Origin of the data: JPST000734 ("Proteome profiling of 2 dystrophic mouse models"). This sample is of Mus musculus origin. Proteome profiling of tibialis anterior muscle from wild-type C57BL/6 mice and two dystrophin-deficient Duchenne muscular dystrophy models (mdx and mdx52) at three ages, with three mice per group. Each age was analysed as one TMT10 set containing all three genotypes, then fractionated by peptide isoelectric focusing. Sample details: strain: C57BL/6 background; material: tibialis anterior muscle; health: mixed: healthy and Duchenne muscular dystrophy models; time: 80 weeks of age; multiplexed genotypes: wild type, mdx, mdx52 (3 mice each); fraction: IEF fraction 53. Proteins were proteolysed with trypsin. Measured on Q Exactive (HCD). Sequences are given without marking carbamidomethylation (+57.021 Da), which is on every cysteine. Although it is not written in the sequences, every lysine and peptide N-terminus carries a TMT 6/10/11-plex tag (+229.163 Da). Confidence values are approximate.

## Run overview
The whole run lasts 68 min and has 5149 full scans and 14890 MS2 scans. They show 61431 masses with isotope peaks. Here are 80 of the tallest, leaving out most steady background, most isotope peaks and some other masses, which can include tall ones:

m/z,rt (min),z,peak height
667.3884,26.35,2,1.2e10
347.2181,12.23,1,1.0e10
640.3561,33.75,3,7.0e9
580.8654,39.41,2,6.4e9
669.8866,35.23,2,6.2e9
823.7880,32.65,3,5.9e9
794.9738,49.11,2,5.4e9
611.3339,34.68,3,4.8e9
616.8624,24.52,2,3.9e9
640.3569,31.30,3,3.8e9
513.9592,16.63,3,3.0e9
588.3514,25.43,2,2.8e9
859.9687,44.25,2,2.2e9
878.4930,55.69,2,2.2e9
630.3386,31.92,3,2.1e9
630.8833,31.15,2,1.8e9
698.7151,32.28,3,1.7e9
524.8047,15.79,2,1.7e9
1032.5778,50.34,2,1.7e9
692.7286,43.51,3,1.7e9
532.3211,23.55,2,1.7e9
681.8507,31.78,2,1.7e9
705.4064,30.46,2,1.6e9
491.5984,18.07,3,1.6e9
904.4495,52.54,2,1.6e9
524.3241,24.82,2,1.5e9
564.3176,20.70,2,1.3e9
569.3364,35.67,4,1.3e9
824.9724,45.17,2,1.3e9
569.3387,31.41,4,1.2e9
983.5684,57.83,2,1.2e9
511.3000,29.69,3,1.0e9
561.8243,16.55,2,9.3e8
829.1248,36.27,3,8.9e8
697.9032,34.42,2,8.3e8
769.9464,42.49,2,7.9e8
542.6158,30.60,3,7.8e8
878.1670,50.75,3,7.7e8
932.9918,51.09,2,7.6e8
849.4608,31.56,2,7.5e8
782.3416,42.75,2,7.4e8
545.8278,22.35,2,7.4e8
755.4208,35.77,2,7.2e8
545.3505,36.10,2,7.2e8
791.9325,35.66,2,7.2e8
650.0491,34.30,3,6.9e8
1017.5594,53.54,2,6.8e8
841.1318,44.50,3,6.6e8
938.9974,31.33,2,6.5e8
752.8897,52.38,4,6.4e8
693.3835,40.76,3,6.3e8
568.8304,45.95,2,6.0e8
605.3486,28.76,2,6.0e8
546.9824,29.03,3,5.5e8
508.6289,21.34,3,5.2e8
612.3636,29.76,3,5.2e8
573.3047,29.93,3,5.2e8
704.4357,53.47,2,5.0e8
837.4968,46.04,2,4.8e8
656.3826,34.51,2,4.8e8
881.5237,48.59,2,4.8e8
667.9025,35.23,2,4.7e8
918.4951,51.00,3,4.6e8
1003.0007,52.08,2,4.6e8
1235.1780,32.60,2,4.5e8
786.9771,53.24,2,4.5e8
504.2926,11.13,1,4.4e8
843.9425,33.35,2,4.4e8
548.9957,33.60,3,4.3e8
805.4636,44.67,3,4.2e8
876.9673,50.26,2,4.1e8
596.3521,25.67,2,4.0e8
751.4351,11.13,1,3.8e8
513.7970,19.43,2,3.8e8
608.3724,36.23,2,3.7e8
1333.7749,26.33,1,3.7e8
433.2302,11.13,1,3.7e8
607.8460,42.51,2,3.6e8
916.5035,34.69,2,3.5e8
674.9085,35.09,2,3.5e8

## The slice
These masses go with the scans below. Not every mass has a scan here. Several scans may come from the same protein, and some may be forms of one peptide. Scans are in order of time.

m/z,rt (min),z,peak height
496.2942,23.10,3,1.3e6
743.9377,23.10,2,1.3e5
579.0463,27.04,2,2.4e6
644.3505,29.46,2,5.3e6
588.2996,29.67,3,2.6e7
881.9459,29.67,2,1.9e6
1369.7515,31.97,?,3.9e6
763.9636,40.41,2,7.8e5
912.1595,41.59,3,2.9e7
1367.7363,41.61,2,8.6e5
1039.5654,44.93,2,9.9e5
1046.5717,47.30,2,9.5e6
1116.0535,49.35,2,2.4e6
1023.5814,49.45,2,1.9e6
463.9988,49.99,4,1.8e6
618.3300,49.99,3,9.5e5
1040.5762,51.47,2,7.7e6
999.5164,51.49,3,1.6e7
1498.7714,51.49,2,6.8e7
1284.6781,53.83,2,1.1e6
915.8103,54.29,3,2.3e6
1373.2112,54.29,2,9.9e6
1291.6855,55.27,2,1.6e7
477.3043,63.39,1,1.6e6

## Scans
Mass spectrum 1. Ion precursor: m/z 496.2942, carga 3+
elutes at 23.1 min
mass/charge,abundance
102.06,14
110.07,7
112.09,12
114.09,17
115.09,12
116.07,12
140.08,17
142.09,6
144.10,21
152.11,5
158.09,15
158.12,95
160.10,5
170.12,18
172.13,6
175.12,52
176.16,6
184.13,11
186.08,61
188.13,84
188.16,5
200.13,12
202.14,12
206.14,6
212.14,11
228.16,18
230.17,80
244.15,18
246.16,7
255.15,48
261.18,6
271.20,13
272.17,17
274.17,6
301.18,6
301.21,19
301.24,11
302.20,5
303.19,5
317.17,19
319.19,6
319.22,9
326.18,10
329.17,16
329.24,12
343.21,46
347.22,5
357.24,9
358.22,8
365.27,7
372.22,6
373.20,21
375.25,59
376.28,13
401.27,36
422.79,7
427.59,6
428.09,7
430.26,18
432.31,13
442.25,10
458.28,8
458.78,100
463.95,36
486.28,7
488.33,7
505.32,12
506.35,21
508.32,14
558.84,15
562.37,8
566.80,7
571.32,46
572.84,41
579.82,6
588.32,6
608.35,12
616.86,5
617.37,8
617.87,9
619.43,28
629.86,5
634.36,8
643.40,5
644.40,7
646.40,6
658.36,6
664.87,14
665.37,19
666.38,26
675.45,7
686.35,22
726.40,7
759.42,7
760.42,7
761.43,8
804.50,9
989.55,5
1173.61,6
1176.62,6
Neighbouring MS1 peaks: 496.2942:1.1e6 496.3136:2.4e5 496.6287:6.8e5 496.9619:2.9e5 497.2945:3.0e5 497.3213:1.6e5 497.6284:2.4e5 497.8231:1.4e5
What each peak is:
458.78 → b4^2
230.17 → intact tag
175.12 → y1
255.15 → y2-17
343.21 → y3
571.32 → y5
572.84 → b6^2
401.27 → b3^2
686.35 → y6
272.17 → y2
158.09 → y1-17
508.32 → b5^2
102.06 → imm E
329.24 → b1
112.09 → imm R-17
608.35 → b7^2
301.24 → a1
326.18 → y3-17
579.82 → y8^2
588.32 → KDD internal
Matches:
1) VKDDVEAPR	0.99
Source protein: Titin (Ttn, A2ASS6)

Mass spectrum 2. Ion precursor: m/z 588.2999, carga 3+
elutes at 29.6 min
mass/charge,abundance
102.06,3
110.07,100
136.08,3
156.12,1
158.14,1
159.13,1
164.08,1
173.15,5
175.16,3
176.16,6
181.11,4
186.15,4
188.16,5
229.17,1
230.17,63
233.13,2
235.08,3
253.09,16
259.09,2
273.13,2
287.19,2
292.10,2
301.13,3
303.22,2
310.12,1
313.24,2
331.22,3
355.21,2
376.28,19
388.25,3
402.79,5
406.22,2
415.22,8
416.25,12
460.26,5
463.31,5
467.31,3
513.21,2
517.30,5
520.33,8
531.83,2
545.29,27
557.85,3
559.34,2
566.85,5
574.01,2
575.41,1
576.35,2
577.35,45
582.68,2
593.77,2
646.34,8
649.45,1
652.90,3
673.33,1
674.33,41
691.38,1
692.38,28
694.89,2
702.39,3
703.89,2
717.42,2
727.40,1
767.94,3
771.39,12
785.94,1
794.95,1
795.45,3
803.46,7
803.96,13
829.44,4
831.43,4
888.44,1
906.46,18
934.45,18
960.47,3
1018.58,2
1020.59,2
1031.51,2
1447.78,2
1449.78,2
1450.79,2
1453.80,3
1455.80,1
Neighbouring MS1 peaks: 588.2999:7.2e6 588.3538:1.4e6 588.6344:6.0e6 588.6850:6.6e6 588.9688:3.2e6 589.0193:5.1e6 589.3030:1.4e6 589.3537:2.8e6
What each peak is:
110.07 → imm H
230.17 → intact tag
577.35 → y4
674.33 → b3
692.38 → y5
545.29 → b2
376.28 → y1
906.46 → a5
934.45 → b5
253.09 → HD internal
416.25 → b1
771.39 → b4
415.22 → y6^2
520.33 → y3
646.34 → a3
517.30 → a2
463.31 → y2
829.44 → y6
388.25 → a1
136.08 → imm Y
102.06 → imm E
301.13 → YH internal
513.21 → PYHD internal
593.77 → b7^2
273.13 → YH-28 internal
559.34 → y4-18
259.09 → EE internal
406.22 → y6-18^2
310.12 → HDG internal
Matches:
1) WEEPYHDGGSK	0.99
Source protein: Titin (Ttn, A2ASS6)
Likely interfering peptide: TEELEEAKK (3+, m/z 588.69): b2 460.26, b4 702.39, b5 831.43, b6 960.47, b7 1031.51

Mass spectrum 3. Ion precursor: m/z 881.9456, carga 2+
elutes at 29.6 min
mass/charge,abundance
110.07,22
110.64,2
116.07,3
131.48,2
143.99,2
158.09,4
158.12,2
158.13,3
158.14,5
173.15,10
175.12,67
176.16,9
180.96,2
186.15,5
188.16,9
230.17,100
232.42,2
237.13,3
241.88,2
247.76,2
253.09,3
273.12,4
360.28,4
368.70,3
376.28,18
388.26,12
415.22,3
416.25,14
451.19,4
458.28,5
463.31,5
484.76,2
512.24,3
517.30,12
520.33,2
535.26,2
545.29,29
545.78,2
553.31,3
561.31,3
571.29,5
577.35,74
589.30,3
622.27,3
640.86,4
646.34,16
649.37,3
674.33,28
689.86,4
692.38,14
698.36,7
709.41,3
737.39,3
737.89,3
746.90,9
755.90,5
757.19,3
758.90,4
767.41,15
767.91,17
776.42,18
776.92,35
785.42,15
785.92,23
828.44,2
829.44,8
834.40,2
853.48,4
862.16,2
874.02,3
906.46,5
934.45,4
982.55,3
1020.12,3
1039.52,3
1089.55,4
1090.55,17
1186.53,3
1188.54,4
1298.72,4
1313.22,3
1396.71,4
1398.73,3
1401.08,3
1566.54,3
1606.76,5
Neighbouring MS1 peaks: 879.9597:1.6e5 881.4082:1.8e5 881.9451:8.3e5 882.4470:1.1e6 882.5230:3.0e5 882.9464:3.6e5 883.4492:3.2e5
Same neutral mass as scan 2, at another charge and at about the same time. Recurring here: scan 2's b5, y1, y2, y3, y4, y5, y6 and y6^2.
What each peak is:
230.17 → intact tag
577.35 → y4
545.29 → b2
674.33 → b3
110.07 → imm H
376.28 → y1
646.34 → a3
416.25 → b1
692.38 → y5
517.30 → a2
388.26 → a1
829.44 → y6
463.31 → y2
906.46 → a5
934.45 → b5
1089.55 → y8
415.22 → y6^2
1186.53 → b7
520.33 → y3
Matches:
1) WEEPYHDGGSK	0.99
Source protein: Titin (Ttn, A2ASS6)

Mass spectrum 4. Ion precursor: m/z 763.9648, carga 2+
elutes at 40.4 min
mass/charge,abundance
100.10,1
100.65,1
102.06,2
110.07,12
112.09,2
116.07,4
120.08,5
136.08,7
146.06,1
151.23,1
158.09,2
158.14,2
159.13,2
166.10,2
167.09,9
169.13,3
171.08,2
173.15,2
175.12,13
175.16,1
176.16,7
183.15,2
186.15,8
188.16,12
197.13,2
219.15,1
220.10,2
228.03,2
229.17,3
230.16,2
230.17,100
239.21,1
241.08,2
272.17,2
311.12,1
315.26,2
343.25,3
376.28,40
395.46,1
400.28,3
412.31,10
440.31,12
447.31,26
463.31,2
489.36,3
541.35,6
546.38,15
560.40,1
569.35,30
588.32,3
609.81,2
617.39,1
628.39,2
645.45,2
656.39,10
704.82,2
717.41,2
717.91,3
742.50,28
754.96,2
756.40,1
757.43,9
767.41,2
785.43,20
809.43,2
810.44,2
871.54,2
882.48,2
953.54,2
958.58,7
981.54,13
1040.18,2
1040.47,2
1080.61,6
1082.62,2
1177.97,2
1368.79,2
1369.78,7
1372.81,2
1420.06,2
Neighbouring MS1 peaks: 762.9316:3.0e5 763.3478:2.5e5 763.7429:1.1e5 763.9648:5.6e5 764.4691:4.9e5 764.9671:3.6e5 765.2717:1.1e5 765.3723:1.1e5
What each peak is:
230.17 → intact tag
376.28 → y1
569.35 → b3
742.50 → y5
447.31 → y2
785.43 → b5
546.38 → y3
981.54 → b7
440.31 → b2
656.39 → b4
412.31 → a2
757.43 → a5
958.58 → y7
1080.61 → b8
541.35 → a3
169.13 → PV-28 internal
628.39 → a4
871.54 → y6
882.48 → b6
197.13 → PV internal
767.41 → b5-18
102.06 → imm E
754.96 → p-18^2
645.45 → y4
Matches:
1) PLESEPVVAK	0.99
Source protein: Titin (Ttn, A2ASS6)

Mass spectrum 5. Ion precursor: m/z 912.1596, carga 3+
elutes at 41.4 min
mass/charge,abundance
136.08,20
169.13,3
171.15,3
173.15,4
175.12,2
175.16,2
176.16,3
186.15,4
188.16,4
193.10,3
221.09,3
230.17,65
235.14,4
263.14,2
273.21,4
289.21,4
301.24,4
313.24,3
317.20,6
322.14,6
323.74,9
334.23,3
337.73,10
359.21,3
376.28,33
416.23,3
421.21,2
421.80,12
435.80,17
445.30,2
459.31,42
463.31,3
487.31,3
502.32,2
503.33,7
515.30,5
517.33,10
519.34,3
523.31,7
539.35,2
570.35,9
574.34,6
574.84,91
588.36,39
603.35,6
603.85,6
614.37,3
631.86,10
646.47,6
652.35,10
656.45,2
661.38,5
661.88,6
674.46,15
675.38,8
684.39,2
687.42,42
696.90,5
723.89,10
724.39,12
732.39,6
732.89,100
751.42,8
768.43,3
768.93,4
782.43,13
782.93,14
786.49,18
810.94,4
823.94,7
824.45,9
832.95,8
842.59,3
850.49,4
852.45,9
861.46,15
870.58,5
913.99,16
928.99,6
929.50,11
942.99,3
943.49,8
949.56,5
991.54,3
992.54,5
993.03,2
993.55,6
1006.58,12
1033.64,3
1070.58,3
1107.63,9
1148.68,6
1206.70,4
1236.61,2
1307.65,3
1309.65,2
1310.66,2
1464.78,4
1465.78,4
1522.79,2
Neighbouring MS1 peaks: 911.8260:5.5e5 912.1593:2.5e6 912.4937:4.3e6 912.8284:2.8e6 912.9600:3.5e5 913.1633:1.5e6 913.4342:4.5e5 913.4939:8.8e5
What each peak is:
732.89 → b10^2
574.84 → b6^2
230.17 → intact tag
459.31 → y2-64
687.42 → y4-64
588.36 → y3-64
376.28 → y1
136.08 → imm Y
786.49 → y5-64
435.80 → b4^2
861.46 → b13^2
674.46 → b2
782.93 → b11^2 M+1
782.43 → b11^2
1006.58 → y7-64
724.39 → b10-18^2 M+1
652.35 → y3
517.33 → b5^2
337.73 → b2^2
723.89 → b10-18^2
631.86 → b8^2
824.45 → b12-18^2 M+1
852.45 → b13-18^2
1107.63 → y8-64
832.95 → b12^2
675.38 → b9^2
751.42 → y4
823.94 → b12-18^2
523.31 → y2
1148.68 → b6
646.47 → a2
322.14 → TGY internal
603.85 → b7^2 M+1
317.20 → b1
603.35 → b7^2
870.58 → b4
949.56 → y6-64
1465.78 → y12-64
1464.78 → b10
235.14 → VY-28 internal
289.21 → a1
850.49 → y5
221.09 → GY internal
193.10 → GY-28 internal
1033.64 → b5
942.99 → b14^2
1070.58 → y7
842.59 → a4
656.45 → b2-18
421.21 → VTGY internal
1522.79 → y13-64
263.14 → VY internal
Matches:
1) SKPVYDGGSDVTGYVVEM(+15.99)K	0.99
Source protein: Titin (Ttn, A2ASS6)

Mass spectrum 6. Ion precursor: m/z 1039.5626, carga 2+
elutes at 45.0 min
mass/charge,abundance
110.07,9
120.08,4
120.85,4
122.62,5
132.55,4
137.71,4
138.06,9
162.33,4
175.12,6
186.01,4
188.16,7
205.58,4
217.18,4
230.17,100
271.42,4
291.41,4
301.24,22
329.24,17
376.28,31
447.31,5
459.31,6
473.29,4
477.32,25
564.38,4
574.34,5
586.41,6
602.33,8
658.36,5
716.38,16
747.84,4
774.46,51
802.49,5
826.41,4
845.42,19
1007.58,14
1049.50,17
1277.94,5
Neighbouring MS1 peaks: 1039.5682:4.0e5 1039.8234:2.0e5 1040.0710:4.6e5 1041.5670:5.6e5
What each peak is:
230.17 → intact tag
774.46 → y5
376.28 → y1
477.32 → y2
301.24 → a1
845.42 → b6
329.24 → b1
1049.50 → b8
716.38 → b5
602.33 → b4
459.31 → y2-18
574.34 → a4
473.29 → b3
120.08 → imm F
Matches:
1) VSGENEFGVGVPAETK	0.99
Source protein: Titin (Ttn, A2ASS6)

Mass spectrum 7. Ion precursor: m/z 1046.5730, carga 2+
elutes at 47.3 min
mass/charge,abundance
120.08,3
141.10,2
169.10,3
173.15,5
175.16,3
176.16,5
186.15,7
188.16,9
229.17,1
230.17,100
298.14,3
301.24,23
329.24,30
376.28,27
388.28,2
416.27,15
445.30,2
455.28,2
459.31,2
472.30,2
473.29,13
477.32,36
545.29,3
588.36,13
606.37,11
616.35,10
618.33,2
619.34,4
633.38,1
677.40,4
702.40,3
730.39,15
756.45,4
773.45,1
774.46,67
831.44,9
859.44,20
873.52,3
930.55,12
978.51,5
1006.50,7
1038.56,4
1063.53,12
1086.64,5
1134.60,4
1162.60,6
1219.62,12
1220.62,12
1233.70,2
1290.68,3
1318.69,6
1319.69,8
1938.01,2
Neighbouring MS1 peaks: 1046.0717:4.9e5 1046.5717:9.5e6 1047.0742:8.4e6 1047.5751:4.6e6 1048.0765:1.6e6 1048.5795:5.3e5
Against scan 6, this peptide measures about 14.02 Da heavier. Recurring here: that scan's b1, b3, y1, y2 and y5. Moved by the same mass: scan 6's b4 to 616.35, b5 to 730.39, b6 to 859.44, b8 to 1063.53.
What each peak is:
230.17 → intact tag
774.46 → y5
477.32 → y2
329.24 → b1
376.28 → y1
301.24 → a1
859.44 → b6
416.27 → b2
730.39 → b5
473.29 → b3
588.36 → y3-18
930.55 → y7
1220.62 → b10 M+1
1219.62 → b10
1063.53 → b8
606.37 → y3
616.35 → b4
831.44 → a6
1319.69 → b11 M+1
1006.50 → b7
1162.60 → b9
1318.69 → b11
1086.64 → y9
978.51 → a7
1134.60 → a9
756.45 → y5-18
677.40 → y4
169.10 → PA internal
298.14 → PAE internal
1290.68 → a11
120.08 → imm F
702.40 → a5
873.52 → y6
1233.70 → y10
388.28 → a2
455.28 → b3-18
141.10 → PA-28 internal
445.30 → a3
459.31 → y2-18
Matches:
1) VSGE(+14.02)NEFGVGVPAETK	0.90
Source protein: Titin (Ttn, A2ASS6)

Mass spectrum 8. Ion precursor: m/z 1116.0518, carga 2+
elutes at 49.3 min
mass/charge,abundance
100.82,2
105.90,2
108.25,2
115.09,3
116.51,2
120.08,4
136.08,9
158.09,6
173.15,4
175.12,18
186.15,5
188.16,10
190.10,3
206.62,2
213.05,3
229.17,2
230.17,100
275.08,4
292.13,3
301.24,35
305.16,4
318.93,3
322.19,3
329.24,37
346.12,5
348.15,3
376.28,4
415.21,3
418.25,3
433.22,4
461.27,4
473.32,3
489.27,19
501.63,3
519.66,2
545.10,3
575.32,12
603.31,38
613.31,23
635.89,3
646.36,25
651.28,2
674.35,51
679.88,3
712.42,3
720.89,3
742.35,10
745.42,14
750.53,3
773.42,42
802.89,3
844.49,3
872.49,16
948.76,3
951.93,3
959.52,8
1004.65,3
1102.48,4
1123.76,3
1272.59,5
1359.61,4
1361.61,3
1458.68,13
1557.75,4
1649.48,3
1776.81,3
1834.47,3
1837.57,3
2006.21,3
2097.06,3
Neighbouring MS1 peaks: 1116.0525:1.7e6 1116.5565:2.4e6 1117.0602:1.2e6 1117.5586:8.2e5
What each peak is:
230.17 → intact tag
674.35 → b4
773.42 → b5
603.31 → b3
329.24 → b1
301.24 → a1
646.36 → a4
613.31 → y4
489.27 → b2
175.12 → y1
872.49 → b6
745.42 → a5
1458.68 → y13
575.32 → a3
742.35 → y5
136.08 → imm Y
959.52 → b7
158.09 → y1-17
1272.59 → y11
346.12 → CNA internal
1557.75 → y14
1359.61 → y12
305.16 → y2-17
461.27 → a2
275.08 → CN internal
120.08 → imm F
1102.48 → y9
433.22 → y3-17
292.13 → YQ internal
322.19 → y2
844.49 → a6
951.93 → y17^2
Matches:
1) VCNAVVSGLSSGQ(+0.98)EYQFR	0.95
Source protein: Titin (Ttn, A2ASS6)

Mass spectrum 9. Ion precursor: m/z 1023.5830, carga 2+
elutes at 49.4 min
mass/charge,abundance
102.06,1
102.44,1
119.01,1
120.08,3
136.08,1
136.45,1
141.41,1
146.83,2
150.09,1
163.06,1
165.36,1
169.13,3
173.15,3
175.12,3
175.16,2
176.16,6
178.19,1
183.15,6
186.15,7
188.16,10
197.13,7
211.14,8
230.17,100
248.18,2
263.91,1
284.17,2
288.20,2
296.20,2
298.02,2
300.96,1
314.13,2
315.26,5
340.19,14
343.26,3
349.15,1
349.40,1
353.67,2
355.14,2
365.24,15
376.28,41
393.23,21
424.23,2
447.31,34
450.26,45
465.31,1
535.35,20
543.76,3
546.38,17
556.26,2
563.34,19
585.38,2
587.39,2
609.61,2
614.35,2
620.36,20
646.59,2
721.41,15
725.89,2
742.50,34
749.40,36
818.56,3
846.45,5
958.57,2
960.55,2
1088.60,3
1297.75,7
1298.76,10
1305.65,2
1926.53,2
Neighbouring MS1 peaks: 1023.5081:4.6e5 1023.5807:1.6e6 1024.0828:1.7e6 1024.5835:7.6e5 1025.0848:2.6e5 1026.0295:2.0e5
Against scan 4, this peptide measures about 519.24 Da heavier. The peaks in common include scan 4's y1, y2, y3, y5 and y7.
What each peak is:
230.17 → intact tag
450.26 → b2
376.28 → y1
749.40 → b5
447.31 → y2
742.50 → y5
393.23 → b1
535.35 → a3
620.36 → b4
563.34 → b3
546.38 → y3
721.41 → a5
365.24 → a1
340.19 → EPL internal
1298.76 → y10 M+1
211.14 → PL internal
1297.75 → y10
197.13 → PV internal
183.15 → PL-28 internal
846.45 → b6
169.13 → PV-28 internal
556.26 → PLESE internal
958.57 → y7
296.20 → PVV internal
314.13 → SEP internal
136.08 → imm Y
102.06 → imm E
Matches:
1) YGIGEPLESEPVVAK	0.99
Source protein: Titin (Ttn, A2ASS6)

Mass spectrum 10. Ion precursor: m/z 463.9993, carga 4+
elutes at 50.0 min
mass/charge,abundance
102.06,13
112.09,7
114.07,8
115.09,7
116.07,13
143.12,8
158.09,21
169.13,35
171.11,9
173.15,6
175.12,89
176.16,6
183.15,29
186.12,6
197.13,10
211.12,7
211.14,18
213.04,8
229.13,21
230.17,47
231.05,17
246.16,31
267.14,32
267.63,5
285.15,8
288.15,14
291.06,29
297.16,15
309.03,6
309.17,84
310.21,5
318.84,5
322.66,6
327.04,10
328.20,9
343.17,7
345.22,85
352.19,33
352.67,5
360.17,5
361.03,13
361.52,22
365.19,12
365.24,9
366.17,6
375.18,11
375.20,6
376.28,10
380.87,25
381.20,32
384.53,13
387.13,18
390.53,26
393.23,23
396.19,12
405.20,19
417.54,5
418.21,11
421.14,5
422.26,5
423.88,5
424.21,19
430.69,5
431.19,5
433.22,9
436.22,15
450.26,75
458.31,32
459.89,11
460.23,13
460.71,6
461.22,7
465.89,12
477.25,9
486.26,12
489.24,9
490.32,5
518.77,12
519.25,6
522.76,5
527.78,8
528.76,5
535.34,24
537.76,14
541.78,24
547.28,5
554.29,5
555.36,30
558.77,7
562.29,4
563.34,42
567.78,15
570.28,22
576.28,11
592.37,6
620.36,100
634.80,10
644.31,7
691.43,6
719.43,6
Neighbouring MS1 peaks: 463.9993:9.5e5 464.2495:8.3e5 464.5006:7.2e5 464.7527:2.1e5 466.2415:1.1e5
What each peak is:
620.36 → b4
175.12 → y1
345.22 → y3
450.26 → b2
230.17 → intact tag
563.34 → b3
458.31 → y4
246.16 → y2
555.36 → y5
535.34 → a3
393.23 → b1
229.13 → y2-17
158.09 → y1-17
567.78 → y10^2
102.06 → imm E
365.24 → a1
328.20 → y3-17
112.09 → imm R-17
558.77 → y10-18^2
519.25 → y9^2
592.37 → a4
719.43 → b5
460.71 → y8-18^2
691.43 → a5
422.26 → a2
310.21 → PIV internal
Matches:
1) YGLGVPVESEPIVAR + a calcium ion in place of two protons (+37.947 Da) (site open)	0.90
Source protein: Titin (Ttn, A2ASS6)

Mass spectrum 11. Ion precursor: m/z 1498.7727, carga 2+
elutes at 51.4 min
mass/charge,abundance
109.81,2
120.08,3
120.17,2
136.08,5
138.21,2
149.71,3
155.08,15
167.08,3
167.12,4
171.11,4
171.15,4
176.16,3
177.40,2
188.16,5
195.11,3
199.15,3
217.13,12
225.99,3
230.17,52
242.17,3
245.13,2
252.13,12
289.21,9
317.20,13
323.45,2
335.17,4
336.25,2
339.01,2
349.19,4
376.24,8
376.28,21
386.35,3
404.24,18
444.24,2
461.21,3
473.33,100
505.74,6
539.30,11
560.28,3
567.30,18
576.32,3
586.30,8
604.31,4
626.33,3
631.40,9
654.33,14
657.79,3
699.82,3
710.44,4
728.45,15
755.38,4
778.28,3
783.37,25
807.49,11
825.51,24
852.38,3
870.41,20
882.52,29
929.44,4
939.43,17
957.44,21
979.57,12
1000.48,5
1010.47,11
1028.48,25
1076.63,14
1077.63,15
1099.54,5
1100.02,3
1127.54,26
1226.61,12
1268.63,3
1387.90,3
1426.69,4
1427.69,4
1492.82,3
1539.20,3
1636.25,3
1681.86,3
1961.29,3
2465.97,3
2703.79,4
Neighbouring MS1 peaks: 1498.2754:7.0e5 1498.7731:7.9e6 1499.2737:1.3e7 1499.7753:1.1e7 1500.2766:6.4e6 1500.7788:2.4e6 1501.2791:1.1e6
What each peak is:
473.33 → y2
230.17 → intact tag
882.52 → y7
1127.54 → b9
1028.48 → b8
783.37 → b5
825.51 → y6
376.28 → y1
957.44 → b7
870.41 → b6
404.24 → b2
567.30 → b3
939.43 → b7-18
155.08 → PG internal
728.45 → y5
1077.63 → y9 M+1
1076.63 → y9
654.33 → b4
317.20 → b1
979.57 → y8
1226.61 → b10
252.13 → PPG internal
217.13 → PF-28 internal
807.49 → y6-18
1010.47 → b8-18
539.30 → a3
631.40 → y4
289.21 → a1
376.24 → a2
136.08 → imm Y
1000.48 → a8
1099.54 → a9
167.12 → PP-28 internal
171.11 → AV internal
929.44 → a7
1427.69 → b12 M+1
1426.69 → b12
710.44 → y5-18
171.15 → VV-28 internal
349.19 → PPGP internal
755.38 → a5
626.33 → a4
199.15 → VV internal
120.08 → imm F
195.11 → PP internal
245.13 → PF internal
Matches:
1) SSYSESSAVVAEYPFSPPGPPGTPK	0.99
Source protein: Titin (Ttn, A2ASS6)

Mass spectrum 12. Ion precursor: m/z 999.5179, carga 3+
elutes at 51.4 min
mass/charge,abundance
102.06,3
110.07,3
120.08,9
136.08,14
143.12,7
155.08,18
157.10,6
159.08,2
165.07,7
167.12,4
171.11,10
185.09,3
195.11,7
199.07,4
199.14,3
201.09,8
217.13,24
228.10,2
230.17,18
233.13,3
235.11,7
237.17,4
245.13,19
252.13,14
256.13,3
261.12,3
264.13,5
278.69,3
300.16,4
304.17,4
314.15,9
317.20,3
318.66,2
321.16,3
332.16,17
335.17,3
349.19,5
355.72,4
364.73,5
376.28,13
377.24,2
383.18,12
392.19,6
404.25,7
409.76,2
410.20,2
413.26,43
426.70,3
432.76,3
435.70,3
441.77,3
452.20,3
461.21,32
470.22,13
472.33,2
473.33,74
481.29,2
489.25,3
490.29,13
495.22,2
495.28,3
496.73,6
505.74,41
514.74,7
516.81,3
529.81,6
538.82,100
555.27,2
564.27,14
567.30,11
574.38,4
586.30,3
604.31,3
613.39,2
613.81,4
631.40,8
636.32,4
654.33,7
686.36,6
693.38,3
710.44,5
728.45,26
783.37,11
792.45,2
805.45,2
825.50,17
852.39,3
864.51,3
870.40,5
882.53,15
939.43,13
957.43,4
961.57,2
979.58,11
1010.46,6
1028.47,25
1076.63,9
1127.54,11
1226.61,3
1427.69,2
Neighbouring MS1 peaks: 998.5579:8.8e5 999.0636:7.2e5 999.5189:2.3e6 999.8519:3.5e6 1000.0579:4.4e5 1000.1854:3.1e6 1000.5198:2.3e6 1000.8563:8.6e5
Same neutral mass as scan 11, in a different charge state and at about the same time. Shared peaks include that scan's y1, y2, y4, y5, y6, y7, y8 and y9.
What each peak is:
538.82 → y9^2
473.33 → y2
413.26 → y6^2
728.45 → y5
1028.47 → b8
217.13 → PF-28 internal
245.13 → PF internal
230.17 → intact tag
155.08 → PG internal
332.16 → PFS internal
825.50 → y6
882.53 → y7
136.08 → imm Y
252.13 → PPG internal
939.43 → b7-18
490.29 → y8^2
376.28 → y1
783.37 → b5
567.30 → b3
1127.54 → b9
979.58 → y8
171.11 → AV internal
314.15 → PFS-18 internal
120.08 → imm F
1076.63 → y9
631.40 → y4
201.09 → AE internal
654.33 → b4
235.11 → FS internal
404.25 → y6-18^2
143.12 → AV-28 internal
195.11 → PP internal
1010.46 → b8-18
157.10 → SP-28 internal
529.81 → y9-18^2
364.73 → y5^2
710.44 → y5-18
870.40 → b6
349.19 → PPGP internal
636.32 → b4-18
957.43 → b7
574.38 → y3
300.16 → VAE internal
355.72 → y5-18^2
237.17 → y2^2
167.12 → PP-28 internal
102.06 → imm E
1226.61 → b10
261.12 → YP internal
441.77 → y7^2
852.39 → b6-18
185.09 → SP internal
278.69 → y3-18^2
199.14 → VV internal
432.76 → y7-18^2
317.20 → b1
864.51 → y7-18
233.13 → YP-28 internal
256.13 → PGT internal
495.22 → YPFS internal
481.29 → y8-18^2
159.08 → SA internal
961.57 → y8-18
613.39 → y4-18
Matches:
1) SSYSESSAVVAEYPFSPPGPPGTPK	0.99
Source protein: Titin (Ttn, A2ASS6)

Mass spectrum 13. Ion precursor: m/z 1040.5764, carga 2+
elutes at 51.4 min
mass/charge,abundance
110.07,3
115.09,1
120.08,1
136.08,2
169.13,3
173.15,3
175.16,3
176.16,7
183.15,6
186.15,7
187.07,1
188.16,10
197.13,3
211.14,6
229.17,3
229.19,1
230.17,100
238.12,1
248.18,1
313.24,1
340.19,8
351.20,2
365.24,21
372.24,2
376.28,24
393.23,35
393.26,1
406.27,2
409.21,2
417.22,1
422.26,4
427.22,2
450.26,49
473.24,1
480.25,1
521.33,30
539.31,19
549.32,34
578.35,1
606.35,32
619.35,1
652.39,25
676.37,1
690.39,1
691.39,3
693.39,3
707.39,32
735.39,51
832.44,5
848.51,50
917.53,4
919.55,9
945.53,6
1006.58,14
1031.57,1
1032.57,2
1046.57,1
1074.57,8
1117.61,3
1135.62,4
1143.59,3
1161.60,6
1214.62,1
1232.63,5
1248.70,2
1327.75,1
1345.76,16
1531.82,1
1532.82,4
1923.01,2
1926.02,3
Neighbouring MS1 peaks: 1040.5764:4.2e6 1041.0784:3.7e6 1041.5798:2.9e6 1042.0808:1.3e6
What each peak is:
230.17 → intact tag
735.39 → b5
848.51 → y5
450.26 → b2
393.23 → b1
549.32 → b3
606.35 → b4
707.39 → a5
521.33 → a3
652.39 → y3
376.28 → y1
365.24 → a1
539.31 → y2
1345.76 → y10
1006.58 → y7
919.55 → y6
340.19 → EPL internal
1074.57 → b8
183.15 → PL-28 internal
945.53 → b7
211.14 → PL internal
1161.60 → b9
1232.63 → b10
832.44 → b6
1135.62 → y8
422.26 → a2
917.53 → a7
169.13 → PV-28 internal
1143.59 → b9-18
197.13 → PV internal
1117.61 → y8-18
1248.70 → y9
136.08 → imm Y
427.22 → PLES internal
473.24 → PVLM(+31.99) internal
1531.82 → y12
187.07 → GE internal
1046.57 → a8
578.35 → a4
1214.62 → b10-18
1031.57 → p-18^2
1327.75 → y10-18
Matches:
1) YGVGEPLESAPVLM(+31.99)K	0.90
Source protein: Titin (Ttn, A2ASS6)

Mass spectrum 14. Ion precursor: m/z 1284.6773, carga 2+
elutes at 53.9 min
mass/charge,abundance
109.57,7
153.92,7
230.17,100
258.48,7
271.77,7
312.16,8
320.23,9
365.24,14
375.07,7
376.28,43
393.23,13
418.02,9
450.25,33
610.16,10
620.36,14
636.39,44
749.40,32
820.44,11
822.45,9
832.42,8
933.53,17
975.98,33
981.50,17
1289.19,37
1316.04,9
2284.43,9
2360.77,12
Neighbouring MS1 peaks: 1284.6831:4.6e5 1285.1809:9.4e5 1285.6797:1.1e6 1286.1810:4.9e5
What each peak is:
230.17 → intact tag
636.39 → y3
376.28 → y1
450.25 → b2
749.40 → b5
981.50 → y6
933.53 → b7
365.24 → a1
620.36 → b4
393.23 → b1
820.44 → b6
Matches:
1) YGIGEALESEPVIACNPYK	0.99
Source protein: Titin (Ttn, A2ASS6)

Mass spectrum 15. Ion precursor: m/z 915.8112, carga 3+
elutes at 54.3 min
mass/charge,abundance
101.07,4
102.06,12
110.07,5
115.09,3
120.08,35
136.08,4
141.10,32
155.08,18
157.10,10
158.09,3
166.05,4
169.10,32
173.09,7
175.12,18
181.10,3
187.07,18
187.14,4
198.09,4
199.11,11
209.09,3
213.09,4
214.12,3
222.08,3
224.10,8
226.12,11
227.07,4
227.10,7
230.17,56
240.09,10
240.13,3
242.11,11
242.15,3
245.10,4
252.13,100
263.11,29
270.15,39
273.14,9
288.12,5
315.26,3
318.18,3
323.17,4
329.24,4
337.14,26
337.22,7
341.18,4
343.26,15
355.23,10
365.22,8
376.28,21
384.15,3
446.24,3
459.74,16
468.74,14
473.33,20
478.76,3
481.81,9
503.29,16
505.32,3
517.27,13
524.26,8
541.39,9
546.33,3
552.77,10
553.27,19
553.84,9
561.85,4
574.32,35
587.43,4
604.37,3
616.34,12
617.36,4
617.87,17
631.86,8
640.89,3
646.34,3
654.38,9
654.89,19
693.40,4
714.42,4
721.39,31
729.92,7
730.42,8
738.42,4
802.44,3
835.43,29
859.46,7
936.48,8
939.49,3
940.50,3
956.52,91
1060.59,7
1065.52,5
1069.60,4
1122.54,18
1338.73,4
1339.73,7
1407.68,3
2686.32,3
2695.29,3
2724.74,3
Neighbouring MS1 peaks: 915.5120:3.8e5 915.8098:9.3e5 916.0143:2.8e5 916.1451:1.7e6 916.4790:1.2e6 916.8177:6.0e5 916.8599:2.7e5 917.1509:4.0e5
What each peak is:
252.13 → PAT-18 internal
956.52 → y9
230.17 → intact tag
270.15 → PAT internal
574.32 → b3
120.08 → imm F
721.39 → b4
835.43 → b5
1122.54 → b8
175.12 → y1
503.29 → b2
343.26 → b1
517.27 → y4
616.34 → y5
102.06 → imm E
242.11 → PGS internal
224.10 → PGS-18 internal
936.48 → b6
859.46 → y8
288.12 → TEG internal
1065.52 → b7
341.18 → PGSV internal
1338.73 → y13
101.07 → imm Q
1069.60 → y10
693.40 → a4
1407.68 → b11
318.18 → y2
214.12 → GVG internal
315.26 → a1
802.44 → y7
478.76 → y9^2
940.50 → y9-17 M+1
158.09 → y1-17
546.33 → a3
939.49 → y9-17
446.24 → y3
Matches:
1) ICAFNTEGVGEPATIPGSVVAQE(+14.02)R	0.90
Source protein: Titin (Ttn, A2ASS6)

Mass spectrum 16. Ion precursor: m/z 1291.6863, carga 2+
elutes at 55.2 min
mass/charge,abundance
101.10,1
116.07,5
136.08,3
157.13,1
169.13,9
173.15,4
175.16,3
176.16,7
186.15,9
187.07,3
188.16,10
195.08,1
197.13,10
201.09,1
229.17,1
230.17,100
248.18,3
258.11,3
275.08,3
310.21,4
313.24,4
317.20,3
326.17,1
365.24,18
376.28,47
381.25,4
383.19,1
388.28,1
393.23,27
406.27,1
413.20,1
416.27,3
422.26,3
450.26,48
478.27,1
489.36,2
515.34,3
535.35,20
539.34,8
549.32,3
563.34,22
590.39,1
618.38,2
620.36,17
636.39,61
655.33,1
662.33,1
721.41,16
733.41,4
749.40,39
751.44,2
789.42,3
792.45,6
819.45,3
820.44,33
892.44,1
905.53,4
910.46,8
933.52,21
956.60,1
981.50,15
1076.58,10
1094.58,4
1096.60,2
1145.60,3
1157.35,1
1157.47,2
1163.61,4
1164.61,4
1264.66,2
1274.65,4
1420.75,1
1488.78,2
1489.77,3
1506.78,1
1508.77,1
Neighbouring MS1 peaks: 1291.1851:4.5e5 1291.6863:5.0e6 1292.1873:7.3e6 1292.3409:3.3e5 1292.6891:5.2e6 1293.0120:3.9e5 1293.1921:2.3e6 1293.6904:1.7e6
Against scan 14, the neutral mass is about 14.02 Da heavier. Shared peaks include scan 14's b2, b4, b5, b6, b7, y1, y3 and y6.
What each peak is:
230.17 → intact tag
636.39 → y3
450.26 → b2
376.28 → y1
749.40 → b5
820.44 → b6
393.23 → b1
563.34 → b3
933.52 → b7
535.35 → a3
365.24 → a1
620.36 → b4
721.41 → a5
981.50 → y6
1076.58 → b8
197.13 → PV internal
169.13 → PV-28 internal
910.46 → y5
539.34 → y2
792.45 → a6
1094.58 → y7
310.21 → PVI internal
1164.61 → b9 M+1
1163.61 → b9
381.25 → PVIA internal
905.53 → a7
733.41 → y4-17
1274.65 → b10-18
136.08 → imm Y
258.11 → GEA internal
422.26 → a2
1489.77 → y11-17
187.07 → GE internal
1145.60 → b9-18
275.08 → CN internal
618.38 → y3-18
1488.78 → b12
655.33 → PVIACN internal
413.20 → SEPV internal
201.09 → EA internal
326.17 → EPV internal
1506.78 → y11
Matches:
1) YGIGEALE(+14.02)SEPVIACNPYK	0.90
Source protein: Titin (Ttn, A2ASS6)

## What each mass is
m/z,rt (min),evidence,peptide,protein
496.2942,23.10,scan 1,VKDDVEAPR,Ttn
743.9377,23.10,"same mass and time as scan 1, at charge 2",VKDDVEAPR,Ttn
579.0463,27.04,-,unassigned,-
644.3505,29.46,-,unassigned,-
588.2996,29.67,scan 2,WEEPYHDGGSK,Ttn
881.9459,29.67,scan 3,WEEPYHDGGSK,Ttn
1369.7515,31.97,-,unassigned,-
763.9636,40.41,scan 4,PLESEPVVAK,Ttn
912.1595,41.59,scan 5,SKPVYDGGSDVTGYVVEM(+15.99)K,Ttn
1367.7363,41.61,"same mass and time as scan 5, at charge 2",SKPVYDGGSDVTGYVVEM(+15.99)K,Ttn
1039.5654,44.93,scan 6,VSGENEFGVGVPAETK,Ttn
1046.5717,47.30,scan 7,VSGE(+14.02)NEFGVGVPAETK,Ttn
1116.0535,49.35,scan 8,VCNAVVSGLSSGQ(+0.98)EYQFR,Ttn
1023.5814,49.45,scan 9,YGIGEPLESEPVVAK,Ttn
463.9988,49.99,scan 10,YGLGVPVESEPIVAR + a calcium ion in place of two protons (+37.947 Da) (site open),Ttn
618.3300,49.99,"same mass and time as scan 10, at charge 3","YGLGVPVESEPIVAR and a calcium ion in place of two protons (+37.947 Da), position not fixed by the fragments",Ttn
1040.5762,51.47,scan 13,YGVGEPLESAPVLM(+31.99)K,Ttn
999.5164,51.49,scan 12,SSYSESSAVVAEYPFSPPGPPGTPK,Ttn
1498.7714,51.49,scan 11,SSYSESSAVVAEYPFSPPGPPGTPK,Ttn
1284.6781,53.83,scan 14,YGIGEALESEPVIACNPYK,Ttn
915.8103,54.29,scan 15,ICAFNTEGVGEPATIPGSVVAQE(+14.02)R,Ttn
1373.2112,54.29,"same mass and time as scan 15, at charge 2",ICAFNTEGVGEPATIPGSVVAQE(+14.02)R,Ttn
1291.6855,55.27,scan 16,YGIGEALE(+14.02)SEPVIACNPYK,Ttn
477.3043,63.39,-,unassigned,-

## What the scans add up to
- Scans 1, 2, 3, 4, 5, 6, 7, 8, 9, 10, 11, 12, 13, 14, 15 and 16: 12 peptides of Titin (Ttn, A2ASS6). These scans cover residues 25588-25602, 26056-26073, 26671-26689, 26867-26890, 27359-27383, 27569-27577, 28140-28155, 28835-28849, 28977-28995, 30650-30660 and 31009-31023 of its 35213 residues.